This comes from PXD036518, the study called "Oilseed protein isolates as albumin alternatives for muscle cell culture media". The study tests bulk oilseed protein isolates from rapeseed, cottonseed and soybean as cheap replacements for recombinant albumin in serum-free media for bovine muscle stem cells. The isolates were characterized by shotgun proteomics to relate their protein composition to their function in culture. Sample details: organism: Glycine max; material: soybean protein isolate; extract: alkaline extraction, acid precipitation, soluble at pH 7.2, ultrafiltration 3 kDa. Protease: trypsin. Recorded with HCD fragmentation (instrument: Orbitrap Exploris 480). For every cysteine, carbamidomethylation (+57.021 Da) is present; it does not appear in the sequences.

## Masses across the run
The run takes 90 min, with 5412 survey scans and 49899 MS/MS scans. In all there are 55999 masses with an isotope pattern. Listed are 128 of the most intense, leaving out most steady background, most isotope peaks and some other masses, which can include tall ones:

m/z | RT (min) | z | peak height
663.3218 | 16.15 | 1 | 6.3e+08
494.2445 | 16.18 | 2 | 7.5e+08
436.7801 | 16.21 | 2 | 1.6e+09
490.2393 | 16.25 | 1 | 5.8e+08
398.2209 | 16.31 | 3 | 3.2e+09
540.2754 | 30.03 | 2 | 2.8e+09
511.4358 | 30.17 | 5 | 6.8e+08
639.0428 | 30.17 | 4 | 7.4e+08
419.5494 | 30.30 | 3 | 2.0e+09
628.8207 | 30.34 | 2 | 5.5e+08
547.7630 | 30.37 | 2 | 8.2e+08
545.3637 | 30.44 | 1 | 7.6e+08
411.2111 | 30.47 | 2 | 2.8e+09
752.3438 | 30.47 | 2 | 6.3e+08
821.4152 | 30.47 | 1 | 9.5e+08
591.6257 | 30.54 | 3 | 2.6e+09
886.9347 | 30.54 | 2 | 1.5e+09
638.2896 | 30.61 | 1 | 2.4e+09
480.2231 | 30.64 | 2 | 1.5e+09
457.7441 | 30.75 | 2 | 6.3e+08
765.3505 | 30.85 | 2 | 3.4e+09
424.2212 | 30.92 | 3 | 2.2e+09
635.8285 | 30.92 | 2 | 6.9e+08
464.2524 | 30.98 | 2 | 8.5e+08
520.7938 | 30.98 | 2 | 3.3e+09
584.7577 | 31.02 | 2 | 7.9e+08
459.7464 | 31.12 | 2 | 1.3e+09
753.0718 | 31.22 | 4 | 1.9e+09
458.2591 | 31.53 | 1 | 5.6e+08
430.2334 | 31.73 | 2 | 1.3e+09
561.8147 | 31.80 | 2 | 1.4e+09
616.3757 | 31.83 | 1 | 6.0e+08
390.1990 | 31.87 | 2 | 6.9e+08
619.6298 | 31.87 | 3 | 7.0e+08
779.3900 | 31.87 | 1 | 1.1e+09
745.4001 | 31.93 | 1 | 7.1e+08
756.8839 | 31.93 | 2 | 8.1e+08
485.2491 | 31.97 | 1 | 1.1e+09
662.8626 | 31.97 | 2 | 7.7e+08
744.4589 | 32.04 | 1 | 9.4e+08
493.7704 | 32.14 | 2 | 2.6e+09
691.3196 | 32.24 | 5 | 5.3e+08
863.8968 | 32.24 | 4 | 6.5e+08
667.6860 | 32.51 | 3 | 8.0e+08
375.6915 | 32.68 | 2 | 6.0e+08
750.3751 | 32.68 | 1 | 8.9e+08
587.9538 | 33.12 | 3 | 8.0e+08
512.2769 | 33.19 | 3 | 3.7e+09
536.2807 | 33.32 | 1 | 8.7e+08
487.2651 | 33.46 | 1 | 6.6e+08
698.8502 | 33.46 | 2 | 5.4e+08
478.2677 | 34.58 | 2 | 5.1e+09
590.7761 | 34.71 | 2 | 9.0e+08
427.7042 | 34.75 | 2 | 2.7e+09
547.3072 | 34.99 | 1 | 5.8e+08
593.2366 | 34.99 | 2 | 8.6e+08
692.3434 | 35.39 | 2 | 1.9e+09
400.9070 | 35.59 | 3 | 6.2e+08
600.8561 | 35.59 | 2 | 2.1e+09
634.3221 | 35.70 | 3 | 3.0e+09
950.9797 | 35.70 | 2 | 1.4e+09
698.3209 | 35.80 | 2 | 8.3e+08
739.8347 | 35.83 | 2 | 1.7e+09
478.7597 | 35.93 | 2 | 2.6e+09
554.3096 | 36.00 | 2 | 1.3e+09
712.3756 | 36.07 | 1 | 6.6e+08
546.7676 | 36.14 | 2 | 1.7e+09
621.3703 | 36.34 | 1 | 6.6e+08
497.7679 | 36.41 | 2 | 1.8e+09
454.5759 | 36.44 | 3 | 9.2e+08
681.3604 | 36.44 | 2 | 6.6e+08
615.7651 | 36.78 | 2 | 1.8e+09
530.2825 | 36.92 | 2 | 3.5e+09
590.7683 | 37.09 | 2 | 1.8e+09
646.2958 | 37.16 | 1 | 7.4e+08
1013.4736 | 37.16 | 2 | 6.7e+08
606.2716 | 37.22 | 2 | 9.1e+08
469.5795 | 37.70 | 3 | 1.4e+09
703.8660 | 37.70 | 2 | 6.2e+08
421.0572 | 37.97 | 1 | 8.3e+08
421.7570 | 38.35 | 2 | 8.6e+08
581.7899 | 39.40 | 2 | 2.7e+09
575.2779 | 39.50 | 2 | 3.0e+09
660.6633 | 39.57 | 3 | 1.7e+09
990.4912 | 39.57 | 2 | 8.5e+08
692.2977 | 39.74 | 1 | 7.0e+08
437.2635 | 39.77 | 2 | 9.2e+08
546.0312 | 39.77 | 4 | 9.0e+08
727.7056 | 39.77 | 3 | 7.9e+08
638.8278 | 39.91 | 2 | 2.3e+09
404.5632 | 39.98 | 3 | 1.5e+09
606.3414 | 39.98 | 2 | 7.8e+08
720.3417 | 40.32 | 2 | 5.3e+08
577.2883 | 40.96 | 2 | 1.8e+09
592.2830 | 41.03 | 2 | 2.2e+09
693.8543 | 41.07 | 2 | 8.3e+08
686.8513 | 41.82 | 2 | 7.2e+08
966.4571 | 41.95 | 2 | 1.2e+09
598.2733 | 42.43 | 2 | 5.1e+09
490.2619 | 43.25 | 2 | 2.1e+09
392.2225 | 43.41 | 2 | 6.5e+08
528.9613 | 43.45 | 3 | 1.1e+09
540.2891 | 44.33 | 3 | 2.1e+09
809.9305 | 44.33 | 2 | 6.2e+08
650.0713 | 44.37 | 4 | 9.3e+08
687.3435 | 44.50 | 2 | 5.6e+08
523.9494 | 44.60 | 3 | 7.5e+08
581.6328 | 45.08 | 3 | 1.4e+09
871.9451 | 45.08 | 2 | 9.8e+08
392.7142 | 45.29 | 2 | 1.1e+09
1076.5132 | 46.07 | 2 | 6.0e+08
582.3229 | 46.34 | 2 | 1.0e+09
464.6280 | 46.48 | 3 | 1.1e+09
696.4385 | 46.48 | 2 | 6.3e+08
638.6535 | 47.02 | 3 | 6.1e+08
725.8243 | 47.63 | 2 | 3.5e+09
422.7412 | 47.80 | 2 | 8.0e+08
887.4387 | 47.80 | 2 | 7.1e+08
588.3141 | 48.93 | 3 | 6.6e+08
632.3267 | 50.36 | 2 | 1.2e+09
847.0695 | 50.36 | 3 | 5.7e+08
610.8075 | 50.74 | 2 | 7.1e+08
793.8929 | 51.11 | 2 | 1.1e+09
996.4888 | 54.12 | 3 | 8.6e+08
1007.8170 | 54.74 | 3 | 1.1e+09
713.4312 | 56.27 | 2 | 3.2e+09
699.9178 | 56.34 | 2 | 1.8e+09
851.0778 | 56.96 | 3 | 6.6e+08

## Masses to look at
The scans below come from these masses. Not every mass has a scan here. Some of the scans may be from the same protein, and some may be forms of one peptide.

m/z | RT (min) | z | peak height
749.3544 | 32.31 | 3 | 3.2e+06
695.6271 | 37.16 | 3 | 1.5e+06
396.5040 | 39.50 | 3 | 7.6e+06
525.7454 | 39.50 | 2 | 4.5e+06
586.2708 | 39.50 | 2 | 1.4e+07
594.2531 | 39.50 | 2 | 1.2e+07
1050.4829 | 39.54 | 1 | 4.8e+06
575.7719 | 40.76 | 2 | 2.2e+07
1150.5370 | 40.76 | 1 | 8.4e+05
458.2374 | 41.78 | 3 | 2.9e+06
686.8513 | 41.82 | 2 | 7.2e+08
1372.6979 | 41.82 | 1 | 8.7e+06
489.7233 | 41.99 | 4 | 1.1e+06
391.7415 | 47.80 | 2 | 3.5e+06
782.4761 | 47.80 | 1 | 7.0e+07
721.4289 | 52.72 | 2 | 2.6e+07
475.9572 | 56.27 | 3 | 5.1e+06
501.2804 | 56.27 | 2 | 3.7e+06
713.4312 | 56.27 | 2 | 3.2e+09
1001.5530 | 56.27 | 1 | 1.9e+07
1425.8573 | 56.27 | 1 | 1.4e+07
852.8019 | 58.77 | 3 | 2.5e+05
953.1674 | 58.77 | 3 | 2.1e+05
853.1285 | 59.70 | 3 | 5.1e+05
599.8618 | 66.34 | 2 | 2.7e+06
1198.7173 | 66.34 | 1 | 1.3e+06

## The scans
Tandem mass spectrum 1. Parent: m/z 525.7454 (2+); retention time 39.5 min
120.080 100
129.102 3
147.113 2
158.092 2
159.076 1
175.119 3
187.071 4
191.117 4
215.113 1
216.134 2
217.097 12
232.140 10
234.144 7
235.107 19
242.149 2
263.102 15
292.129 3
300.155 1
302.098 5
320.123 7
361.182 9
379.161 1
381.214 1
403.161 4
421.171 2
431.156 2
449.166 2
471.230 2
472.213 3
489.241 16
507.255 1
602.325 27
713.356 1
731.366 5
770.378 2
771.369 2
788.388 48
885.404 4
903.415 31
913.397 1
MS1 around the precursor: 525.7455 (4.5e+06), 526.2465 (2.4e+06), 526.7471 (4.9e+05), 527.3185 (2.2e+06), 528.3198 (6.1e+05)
Peak identities: 120.080 imm(F), 788.388 y7, 903.415 y8, 602.325 y5, 235.107 a2, 489.241 y4, 263.102 b2, 232.140 y2, 361.182 y3, 320.123 b3, 731.366 y6, 302.098 internal DGE, 885.404 y8-H2O, 187.071 internal GE, 472.213 y4-NH3, 175.119 y1, 292.129 a3, 471.230 y4-H2O, 421.171 a4, 449.166 b4, 242.149 internal LQ, 770.378 y7-H2O, 158.092 y1-NH3, 431.156 b4-H2O, 771.369 y7-NH3, 215.113 y2-NH3, 713.356 y6-H2O, 159.076 internal GE-CO, 300.155 internal GEL
Top candidate: FDGELQEGR, confident, 99%

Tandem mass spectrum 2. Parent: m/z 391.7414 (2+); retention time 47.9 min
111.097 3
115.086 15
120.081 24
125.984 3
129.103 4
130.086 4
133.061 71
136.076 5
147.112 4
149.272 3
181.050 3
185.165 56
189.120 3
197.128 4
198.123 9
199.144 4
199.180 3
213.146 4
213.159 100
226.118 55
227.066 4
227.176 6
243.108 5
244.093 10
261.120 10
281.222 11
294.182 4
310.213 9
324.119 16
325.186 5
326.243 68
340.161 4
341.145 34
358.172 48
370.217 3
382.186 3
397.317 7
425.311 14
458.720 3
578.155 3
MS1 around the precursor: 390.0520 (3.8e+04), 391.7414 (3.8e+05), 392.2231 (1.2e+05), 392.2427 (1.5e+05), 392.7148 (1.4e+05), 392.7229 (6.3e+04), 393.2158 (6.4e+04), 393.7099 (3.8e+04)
Peak identities: 213.159 b2, 133.061 y1, 326.243 b3, 185.165 a2, 226.118 internal PQ, 358.172 y3, 341.145 y3-NH3, 425.311 b4, 261.120 y2, 244.093 y2-NH3, 198.123 internal PQ-CO, 310.213 internal IVP, 397.317 a4, 227.176 internal LI, 325.186 internal VPQ, 243.108 y2-H2O, 197.128 internal VP, 340.161 y3-H2O, 199.180 internal LI-CO
Top candidate: VLIVPQN, confident, 98%

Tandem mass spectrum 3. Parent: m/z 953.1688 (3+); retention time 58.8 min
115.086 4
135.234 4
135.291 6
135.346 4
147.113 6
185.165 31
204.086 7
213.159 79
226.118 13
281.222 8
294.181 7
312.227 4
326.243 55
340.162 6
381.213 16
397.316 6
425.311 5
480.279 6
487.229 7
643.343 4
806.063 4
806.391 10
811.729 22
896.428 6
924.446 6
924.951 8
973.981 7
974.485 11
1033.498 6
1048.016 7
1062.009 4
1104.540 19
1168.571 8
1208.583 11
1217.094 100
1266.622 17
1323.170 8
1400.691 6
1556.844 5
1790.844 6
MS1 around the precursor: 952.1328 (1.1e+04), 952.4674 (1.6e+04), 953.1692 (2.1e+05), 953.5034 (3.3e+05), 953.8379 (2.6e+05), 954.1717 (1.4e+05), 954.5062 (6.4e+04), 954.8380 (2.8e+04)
Relative to scan 2, the neutral mass is about 2075.02 Da heavier. Recurring here: scan 2's b2, b3 and b4.
Peak identities: 1217.094 y21++, 213.159 b2, 326.243 b3, 185.165 a2, 1104.540 y19++, 1266.622 y22++, 381.213 y3, 226.118 internal PQ, 1208.583 y21-NH3++, 974.485 y17++ isotope, 1323.170 y23++, 924.951 y16++ isotope, 1168.571 y20++, 973.981 y17++, 487.229 internal PQNF, 294.181 y2, 340.162 internal PQN, 924.446 y16++, 147.113 y1, 397.316 a4, 480.279 y4, 1033.498 y8, 425.311 b4, 643.343 y5
Top candidate: VLIVPQNFVVAARSQSDNFEYVSFK, confident, 99%

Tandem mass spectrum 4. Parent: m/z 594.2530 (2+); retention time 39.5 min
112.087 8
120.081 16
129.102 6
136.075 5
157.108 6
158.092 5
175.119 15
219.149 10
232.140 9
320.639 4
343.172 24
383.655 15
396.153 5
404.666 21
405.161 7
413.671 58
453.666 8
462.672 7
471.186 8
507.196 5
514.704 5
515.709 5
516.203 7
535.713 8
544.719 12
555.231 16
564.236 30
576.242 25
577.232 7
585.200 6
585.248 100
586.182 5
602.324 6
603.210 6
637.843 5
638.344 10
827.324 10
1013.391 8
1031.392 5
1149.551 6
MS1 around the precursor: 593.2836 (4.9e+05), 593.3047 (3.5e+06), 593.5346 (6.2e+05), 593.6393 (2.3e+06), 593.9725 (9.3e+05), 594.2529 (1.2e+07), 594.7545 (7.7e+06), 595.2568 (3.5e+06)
Relative to scan 1, this peptide measures about 137.02 Da heavier. The two peak together, so the shorter may have broken off the longer in the ion source. Recurring here: that scan's y1, y2 and y5. Moved by the same mass: that scan's b4 to 586.182 (b5 here).
Peak identities: 585.248 p-H2O++, 343.172 y3-H2O, 120.081 imm(F), 175.119 y1, 544.719 y9++, 827.324 b7, 219.149 a2, 232.140 y2, 535.713 y9-H2O++, 1013.391 b9, 471.186 y8++, 112.087 imm(R-NH3), 462.672 y8-NH3++, 157.108 y1-H2O, 602.324 y5, 158.092 y1-NH3, 586.182 b5
Top candidate: VFDGELQEGR with a calcium ion in place of two protons (+37.947 Da) (unlocalised), probable, 90%

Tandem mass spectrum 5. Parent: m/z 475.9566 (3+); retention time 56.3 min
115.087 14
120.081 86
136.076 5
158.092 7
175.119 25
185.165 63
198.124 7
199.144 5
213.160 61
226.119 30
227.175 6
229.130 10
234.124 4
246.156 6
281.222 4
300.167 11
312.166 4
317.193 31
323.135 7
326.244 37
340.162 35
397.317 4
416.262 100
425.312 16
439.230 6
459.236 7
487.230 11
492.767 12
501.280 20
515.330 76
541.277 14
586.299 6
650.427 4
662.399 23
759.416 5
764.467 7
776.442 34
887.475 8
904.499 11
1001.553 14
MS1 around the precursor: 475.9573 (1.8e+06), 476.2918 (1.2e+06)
Against scan 2, the neutral mass is about 643.38 Da heavier. The peaks in common include scan 2's b2, b3 and b4. Shifted by that mass: scan 2's y1 to 776.442 (y7 here), y2 to 904.499 (y8 here), y3 to 1001.553 (y9 here).
Peak identities: 416.262 y4, 120.081 imm(F), 515.330 y5, 185.165 a2, 213.160 b2, 326.244 b3, 340.162 internal PQN, 776.442 y7, 317.193 y3, 226.119 internal PQ, 175.119 y1, 662.399 y6, 501.280 y9++, 425.312 b4, 1001.553 y9, 492.767 y9-NH3++, 487.230 internal PQNF, 904.499 y8, 300.167 y3-NH3, 229.130 y2-NH3, 887.475 y8-NH3, 158.092 y1-NH3, 198.124 internal PQ-CO, 764.467 b7, 246.156 y2, 586.299 internal PQNFV, 439.230 internal VPQN, 227.175 internal LI, 759.416 y7-NH3, 199.144 internal VV, 397.317 a4, 650.427 b6
Top candidate: VLIVPQNFVVAAR, confident, 99%

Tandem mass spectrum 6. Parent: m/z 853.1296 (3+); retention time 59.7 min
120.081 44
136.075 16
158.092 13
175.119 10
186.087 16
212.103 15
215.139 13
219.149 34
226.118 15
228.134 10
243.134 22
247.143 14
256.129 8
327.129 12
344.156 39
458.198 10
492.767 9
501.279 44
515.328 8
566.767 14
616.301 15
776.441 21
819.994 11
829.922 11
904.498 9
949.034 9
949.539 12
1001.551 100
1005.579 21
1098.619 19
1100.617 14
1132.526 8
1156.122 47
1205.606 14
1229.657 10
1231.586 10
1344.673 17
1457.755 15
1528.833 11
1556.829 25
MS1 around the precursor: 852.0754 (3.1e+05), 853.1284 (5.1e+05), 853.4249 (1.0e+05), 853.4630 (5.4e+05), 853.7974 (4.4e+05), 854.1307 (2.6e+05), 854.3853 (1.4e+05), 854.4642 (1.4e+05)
Compared with scan 5, this peptide measures about 1131.52 Da heavier. Shared peaks include scan 5's y1, y5, y7, y8, y9 and y9++. Shifted by that mass: scan 5's b2 to 1344.673 (b12 here), b3 to 1457.755 (b13 here), b4 to 1556.829 (b14 here).
Peak identities: 1001.551 y9, 1156.122 y21++, 501.279 y9++, 120.081 imm(F), 344.156 b3-H2O, 219.149 a2, 1556.829 b14, 243.134 internal EL, 776.441 y7, 1005.579 y18++, 1344.673 b12, 616.301 b11++, 226.118 internal PQ, 1457.755 b13, 566.767 b10++, 1100.617 y10, 247.143 b2, 158.092 y1-NH3, 215.139 internal EL-CO, 949.539 y17++ isotope, 1528.833 a14, 819.994 y15++, 1231.586 b11, 175.119 y1, 1229.657 y22++, 492.767 y9-NH3++, 949.034 y17++, 904.498 y8, 515.328 y5, 1132.526 b10
Top candidate: VFDGELQ(deam)EGRVLIVPQNFVVAAR, probable, 95%

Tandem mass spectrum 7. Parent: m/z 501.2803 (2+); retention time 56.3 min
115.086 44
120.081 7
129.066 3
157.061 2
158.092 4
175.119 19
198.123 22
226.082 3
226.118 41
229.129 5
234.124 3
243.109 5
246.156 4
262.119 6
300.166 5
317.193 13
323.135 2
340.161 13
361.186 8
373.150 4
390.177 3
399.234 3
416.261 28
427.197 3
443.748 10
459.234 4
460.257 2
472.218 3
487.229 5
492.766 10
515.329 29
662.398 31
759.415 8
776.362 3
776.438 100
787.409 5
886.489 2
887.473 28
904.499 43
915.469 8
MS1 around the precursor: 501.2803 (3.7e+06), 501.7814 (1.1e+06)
Relative to scan 5, this peptide measures about 424.30 Da lighter. The two peak together, so the shorter may have broken off the longer in the ion source. Recurring here: that scan's y1, y2, y3, y4, y5, y6, y7 and y8. Shifted by that mass: that scan's b6 to 226.118 (b2 here), b7 to 340.161 (b3 here).
Peak identities: 776.438 y7, 904.499 y8, 226.118 b2, 662.398 y6, 515.329 y5, 887.473 y8-NH3, 416.261 y4, 198.123 a2, 175.119 y1, 340.161 b3, 317.193 y3, 492.766 p-NH3++, 361.186 internal NFV, 759.415 y7-NH3, 120.081 imm(F), 262.119 internal NF, 300.166 y3-NH3, 243.109 internal QN, 487.229 b4, 229.129 y2-NH3, 158.092 y1-NH3, 459.234 a4, 246.156 y2, 399.234 y4-NH3, 234.124 internal NF-CO, 390.177 internal QNF, 460.257 internal NFVV, 323.135 b3-NH3
Top candidate: PQNFVVAAR, confident, 99%

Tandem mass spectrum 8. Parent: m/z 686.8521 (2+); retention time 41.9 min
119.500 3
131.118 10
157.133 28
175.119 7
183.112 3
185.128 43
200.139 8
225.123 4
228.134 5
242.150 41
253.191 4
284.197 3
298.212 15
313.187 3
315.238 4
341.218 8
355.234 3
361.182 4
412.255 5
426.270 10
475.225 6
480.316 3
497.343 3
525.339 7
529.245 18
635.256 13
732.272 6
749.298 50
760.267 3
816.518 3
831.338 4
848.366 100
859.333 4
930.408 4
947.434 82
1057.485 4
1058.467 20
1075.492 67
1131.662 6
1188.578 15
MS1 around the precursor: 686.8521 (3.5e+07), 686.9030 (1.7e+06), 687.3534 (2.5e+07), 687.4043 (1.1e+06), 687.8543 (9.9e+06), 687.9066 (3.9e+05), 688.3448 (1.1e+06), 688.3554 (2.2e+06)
Peak identities: 848.366 y7, 947.434 y8, 1075.492 y9, 749.298 y6, 185.128 b2, 242.150 internal IQ, 157.133 a2, 1058.467 y9-NH3, 529.245 y9-H2O++, 298.212 b3, 1188.578 y10, 635.256 y5, 426.270 b4, 341.218 internal IQV, 200.139 internal QV-CO, 175.119 y1, 525.339 b5, 475.225 y4, 732.272 y6-NH3, 228.134 internal QV, 831.338 y7-NH3, 930.408 y8-NH3, 1057.485 y9-H2O, 361.182 y3, 355.234 internal LIQ, 497.343 a5, 313.187 internal VVN
Top candidate: ALIQVVNCNGER, confident, 99%

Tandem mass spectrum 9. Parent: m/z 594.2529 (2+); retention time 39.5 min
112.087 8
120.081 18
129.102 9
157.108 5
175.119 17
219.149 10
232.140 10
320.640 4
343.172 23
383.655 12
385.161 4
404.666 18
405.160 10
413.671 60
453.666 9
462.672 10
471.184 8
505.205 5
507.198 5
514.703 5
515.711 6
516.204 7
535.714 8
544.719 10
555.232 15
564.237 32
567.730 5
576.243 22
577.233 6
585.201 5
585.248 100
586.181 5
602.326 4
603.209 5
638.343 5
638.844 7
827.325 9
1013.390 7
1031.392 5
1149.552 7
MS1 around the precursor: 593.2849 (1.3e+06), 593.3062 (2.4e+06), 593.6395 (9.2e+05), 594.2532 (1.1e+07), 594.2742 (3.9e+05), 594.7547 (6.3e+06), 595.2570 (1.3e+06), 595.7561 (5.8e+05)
The same neutral mass and time as scan 4, whose b5, b7, b9, y2, y5, y8++ and y9++ are here too. So it is probably the same peptide, although on its own this scan gives no match.
Peak identities: no assignments
Top candidate: unidentified

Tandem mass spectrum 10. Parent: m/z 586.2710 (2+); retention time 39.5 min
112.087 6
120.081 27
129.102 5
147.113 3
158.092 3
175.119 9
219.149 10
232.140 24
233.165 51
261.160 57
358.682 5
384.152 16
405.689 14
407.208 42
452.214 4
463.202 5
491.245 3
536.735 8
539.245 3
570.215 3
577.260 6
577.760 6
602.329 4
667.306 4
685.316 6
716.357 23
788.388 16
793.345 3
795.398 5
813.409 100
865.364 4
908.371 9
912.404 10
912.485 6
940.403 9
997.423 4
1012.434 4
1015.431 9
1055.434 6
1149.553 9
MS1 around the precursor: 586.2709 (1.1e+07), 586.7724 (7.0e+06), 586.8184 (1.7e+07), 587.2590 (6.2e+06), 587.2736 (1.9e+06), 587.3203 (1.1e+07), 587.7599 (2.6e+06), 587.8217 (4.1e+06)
Against scan 4, the neutral mass is about 15.96 Da lighter. Recurring here: that scan's y1, y2 and y5. Moved by the same mass, divided by the ion's charge: that scan's b5 to 570.215, b9 to 997.423, y8++ to 463.202, y9++ to 536.735.
Peak identities: 120.081 imm(F), 232.140 y2, 788.388 y7, 384.152 b3, 219.149 a2, 912.404 a8, 940.403 b8, 908.371 y8-NH3, 175.119 y1, 536.735 y9++, 1055.434 y9-NH3, 577.760 p-NH3++, 112.087 imm(R-NH3), 577.260 p-H2O++, 463.202 y8++, 602.329 y5, 997.423 b9, 793.345 b7-H2O, 570.215 b5, 158.092 y1-NH3
Top candidate: VFDGELQEGR with a sodium ion in place of a proton (+21.982 Da) (unlocalised), probable, 90%

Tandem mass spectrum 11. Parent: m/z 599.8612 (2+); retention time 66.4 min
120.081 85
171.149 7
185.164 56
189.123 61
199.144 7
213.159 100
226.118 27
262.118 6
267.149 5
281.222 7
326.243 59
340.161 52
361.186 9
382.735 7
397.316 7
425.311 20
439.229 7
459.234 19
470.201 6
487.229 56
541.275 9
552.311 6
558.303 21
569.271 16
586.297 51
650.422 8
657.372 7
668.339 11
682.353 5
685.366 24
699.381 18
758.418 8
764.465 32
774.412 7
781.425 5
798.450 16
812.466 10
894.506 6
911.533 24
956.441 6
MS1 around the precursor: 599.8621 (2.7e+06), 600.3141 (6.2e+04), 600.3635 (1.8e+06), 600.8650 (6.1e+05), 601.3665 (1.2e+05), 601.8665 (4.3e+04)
Against scan 5, this peptide measures about 227.14 Da lighter. Recurring here: scan 5's b2, b3, b4, b6 and b7. Moved by the same mass: scan 5's y4 to 189.123 (y2 here), y9 to 774.412 (y7 here).
Peak identities: 213.159 b2, 120.081 imm(F), 189.123 y2, 326.243 b3, 185.164 a2, 487.229 internal PQNF, 340.161 internal PQN, 586.297 internal PQNFV, 764.465 b7, 226.118 internal PQ, 911.533 b8, 685.366 internal PQNFVV, 425.311 b4, 361.186 internal NFV, 650.422 b6, 439.229 internal VPQN, 171.149 internal VV-CO, 199.144 internal VV, 774.412 y7, 397.316 a4, 894.506 b8-NH3, 262.118 internal NF
Top candidate: VLIVPQNFVVA, confident, 99%

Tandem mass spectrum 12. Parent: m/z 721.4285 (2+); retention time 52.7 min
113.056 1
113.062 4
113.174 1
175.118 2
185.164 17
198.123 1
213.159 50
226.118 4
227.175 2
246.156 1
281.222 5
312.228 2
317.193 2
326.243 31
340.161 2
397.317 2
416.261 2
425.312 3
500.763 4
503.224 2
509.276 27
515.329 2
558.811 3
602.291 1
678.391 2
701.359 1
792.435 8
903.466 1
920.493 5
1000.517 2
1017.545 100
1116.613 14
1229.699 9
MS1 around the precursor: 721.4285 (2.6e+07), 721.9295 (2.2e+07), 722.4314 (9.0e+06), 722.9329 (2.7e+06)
Peak identities: no assignments
Top candidate: no reliable match

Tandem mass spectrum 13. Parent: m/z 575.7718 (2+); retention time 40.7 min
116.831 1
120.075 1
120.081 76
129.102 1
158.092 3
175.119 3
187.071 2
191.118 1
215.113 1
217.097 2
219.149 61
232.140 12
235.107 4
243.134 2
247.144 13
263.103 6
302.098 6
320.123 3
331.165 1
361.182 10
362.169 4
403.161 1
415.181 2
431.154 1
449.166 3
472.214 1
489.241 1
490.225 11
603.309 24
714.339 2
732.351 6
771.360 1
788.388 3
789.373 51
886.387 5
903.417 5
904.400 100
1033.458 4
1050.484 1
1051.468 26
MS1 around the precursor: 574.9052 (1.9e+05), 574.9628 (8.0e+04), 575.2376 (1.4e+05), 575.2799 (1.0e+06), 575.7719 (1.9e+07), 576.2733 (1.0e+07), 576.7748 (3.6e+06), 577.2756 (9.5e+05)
Against scan 1, the neutral mass is about 100.05 Da heavier. The peaks in common include scan 1's y1, y2 and y3.
Peak identities: 904.400 y8, 120.081 imm(F), 219.149 a2, 789.373 y7, 1051.468 y9, 603.309 y5, 247.144 b2, 232.140 y2, 490.225 y4, 361.182 y3, 302.098 internal DGE, 263.103 internal FD, 732.351 y6, 886.387 y8-H2O, 1033.458 y9-H2O, 362.169 b3, 235.107 internal FD-CO, 449.166 internal FDGE, 175.119 y1, 320.123 internal FDG, 158.092 y1-NH3, 187.071 internal GE, 415.181 internal DGEL, 243.134 internal EL, 714.339 y6-H2O, 771.360 y7-H2O, 215.113 y2-NH3, 472.214 y4-H2O
Top candidate: VFDGELQ(deam)EGR, confident, 98%

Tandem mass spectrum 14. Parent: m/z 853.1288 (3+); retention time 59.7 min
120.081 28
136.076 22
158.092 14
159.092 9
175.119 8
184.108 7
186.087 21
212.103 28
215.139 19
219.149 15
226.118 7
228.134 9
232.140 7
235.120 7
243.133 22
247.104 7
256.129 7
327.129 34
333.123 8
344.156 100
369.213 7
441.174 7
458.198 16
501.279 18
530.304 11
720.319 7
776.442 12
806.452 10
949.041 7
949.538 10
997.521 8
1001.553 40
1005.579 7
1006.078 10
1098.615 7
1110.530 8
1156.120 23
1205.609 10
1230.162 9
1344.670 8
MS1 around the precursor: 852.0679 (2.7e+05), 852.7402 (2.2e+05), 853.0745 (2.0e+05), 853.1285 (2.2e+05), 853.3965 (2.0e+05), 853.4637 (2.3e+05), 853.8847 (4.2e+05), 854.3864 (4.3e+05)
Peak identities: 344.156 b3-H2O, 1001.553 y9, 120.081 imm(F), 1156.120 y21++, 243.133 internal EL, 215.139 internal EL-CO, 501.279 y9++, 219.149 a2, 158.092 y1-NH3, 776.442 y7, 1006.078 y18++ isotope, 949.538 y17++ isotope, 1344.670 b12, 175.119 y1, 1098.615 y20++, 226.118 internal PQ, 949.041 y17++, 1005.579 y18++
Top candidate: VFDGELQ(deam)EGRVLIVPQNFVVAAR, possible, 40%

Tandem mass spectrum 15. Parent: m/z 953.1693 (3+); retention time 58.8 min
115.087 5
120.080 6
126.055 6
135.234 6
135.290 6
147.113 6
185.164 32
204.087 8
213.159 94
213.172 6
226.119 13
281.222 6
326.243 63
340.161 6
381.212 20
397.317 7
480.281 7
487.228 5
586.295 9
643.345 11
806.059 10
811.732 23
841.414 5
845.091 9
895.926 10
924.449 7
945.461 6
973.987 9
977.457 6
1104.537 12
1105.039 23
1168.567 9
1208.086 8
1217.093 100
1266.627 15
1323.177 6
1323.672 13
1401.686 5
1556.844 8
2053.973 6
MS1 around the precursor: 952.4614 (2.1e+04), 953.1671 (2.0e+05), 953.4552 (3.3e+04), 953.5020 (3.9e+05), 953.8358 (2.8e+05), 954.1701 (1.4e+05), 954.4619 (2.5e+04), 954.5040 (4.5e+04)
Same precursor as scan 3 and at about the same time. The peaks in common include that scan's y5, y16++, y17++, y19++, y20++, y21++, y22++ and y23++.
Peak identities: 1217.093 y21++, 213.159 b2, 326.243 b3, 185.164 a2, 1105.039 y19++ isotope, 381.212 y3, 1266.627 y22++, 226.119 internal PQ, 1323.672 y23++ isotope, 1104.537 y19++, 643.345 y5, 1168.567 y20++, 973.987 y17++, 586.295 internal PQNFV, 1208.086 y21-H2O++, 924.449 y16++, 480.281 y4, 1323.177 y23++, 340.161 internal PQN, 120.080 imm(F), 147.113 y1, 487.228 internal PQNF
Top candidate: VLIVPQNFVVAARSQSDNFEYVSFK, probable, 90%

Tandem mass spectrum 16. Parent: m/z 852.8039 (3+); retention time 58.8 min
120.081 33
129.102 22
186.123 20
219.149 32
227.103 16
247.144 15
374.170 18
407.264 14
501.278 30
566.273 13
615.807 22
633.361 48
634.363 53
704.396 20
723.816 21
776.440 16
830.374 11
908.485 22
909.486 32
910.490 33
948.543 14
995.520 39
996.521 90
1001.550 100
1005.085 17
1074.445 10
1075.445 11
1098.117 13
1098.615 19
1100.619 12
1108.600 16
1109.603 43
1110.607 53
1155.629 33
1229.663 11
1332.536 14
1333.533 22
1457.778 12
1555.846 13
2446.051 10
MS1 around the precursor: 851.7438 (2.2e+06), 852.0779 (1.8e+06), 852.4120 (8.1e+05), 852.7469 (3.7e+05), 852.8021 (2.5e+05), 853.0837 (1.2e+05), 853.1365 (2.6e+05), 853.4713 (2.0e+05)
Relative to scan 6, the neutral mass is about 0.98 Da lighter. Shared peaks include that scan's b2, y7, y9, y9++ and y10. Moved by the same mass, divided by the ion's charge: that scan's b10++ to 566.273, b11++ to 615.807, b14 to 1555.846, y17++ to 948.543, y18++ to 1005.085.
Peak identities: 1001.550 y9, 120.081 imm(F), 1155.629 y21++, 219.149 a2, 501.278 y9++, 615.807 b11++, 1098.615 y20++ isotope, 1005.085 y18++, 776.440 y7, 247.144 b2, 948.543 y17++, 1555.846 b14, 1098.117 y20++, 566.273 b10++, 1100.619 y10
Top candidate: VFDGELQEGRVLIVPQNFVVAAR, probable, 90%

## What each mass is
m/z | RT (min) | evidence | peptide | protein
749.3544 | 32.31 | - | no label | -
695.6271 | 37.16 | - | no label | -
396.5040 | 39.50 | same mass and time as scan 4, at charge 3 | VFDGELQEGR, carrying a calcium ion in place of two protons (+37.947 Da) at an undetermined site | GY1
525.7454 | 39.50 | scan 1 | FDGELQEGR | GY1
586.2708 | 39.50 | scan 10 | VFDGELQEGR and a sodium ion in place of a proton (+21.982 Da), position not fixed by the fragments | GY1
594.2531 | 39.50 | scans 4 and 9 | VFDGELQEGR plus a calcium ion in place of two protons (+37.947 Da), site not determined | GY1
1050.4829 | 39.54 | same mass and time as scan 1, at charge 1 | FDGELQEGR | GY1
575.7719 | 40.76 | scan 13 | VFDGELQ(deam)EGR | GY1
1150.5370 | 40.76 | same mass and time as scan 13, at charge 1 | VFDGELQ(deam)EGR | GY1
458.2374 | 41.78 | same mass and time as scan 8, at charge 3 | ALIQVVNCNGER | GY1
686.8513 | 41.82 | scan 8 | ALIQVVNCNGER | GY1
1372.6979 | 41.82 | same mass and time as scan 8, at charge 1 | ALIQVVNCNGER | GY1
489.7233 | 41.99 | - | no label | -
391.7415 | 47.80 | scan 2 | VLIVPQN | GY1 (or a close relative)
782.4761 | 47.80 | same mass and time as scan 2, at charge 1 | VLIVPQN | GY1 (or a close relative)
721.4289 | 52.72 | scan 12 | no label | -
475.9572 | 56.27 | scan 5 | VLIVPQNFVVAAR | GY1
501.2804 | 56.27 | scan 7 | PQNFVVAAR | GY1
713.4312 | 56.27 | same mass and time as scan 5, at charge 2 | VLIVPQNFVVAAR | GY1
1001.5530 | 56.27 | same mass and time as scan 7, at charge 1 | PQNFVVAAR | GY1
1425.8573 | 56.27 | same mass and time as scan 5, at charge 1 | VLIVPQNFVVAAR | GY1
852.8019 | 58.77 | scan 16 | VFDGELQEGRVLIVPQNFVVAAR | GY1
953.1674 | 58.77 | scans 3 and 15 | VLIVPQNFVVAARSQSDNFEYVSFK | GY1
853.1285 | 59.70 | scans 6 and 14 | VFDGELQ(deam)EGRVLIVPQNFVVAAR | GY1
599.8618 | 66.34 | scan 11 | VLIVPQNFVVA | GY1
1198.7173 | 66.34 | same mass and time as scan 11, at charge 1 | VLIVPQNFVVA | GY1

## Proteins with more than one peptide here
- Scans 1, 2, 3, 4, 5, 6, 7, 8, 10, 11, 13, 15 and 16: 9 peptides of Glycinin G1 (GY1, P04776). These scans cover residues 389-435 of its 495 residues. 1 of the peptides could also come from a close relative. Scan 14 may belong here too.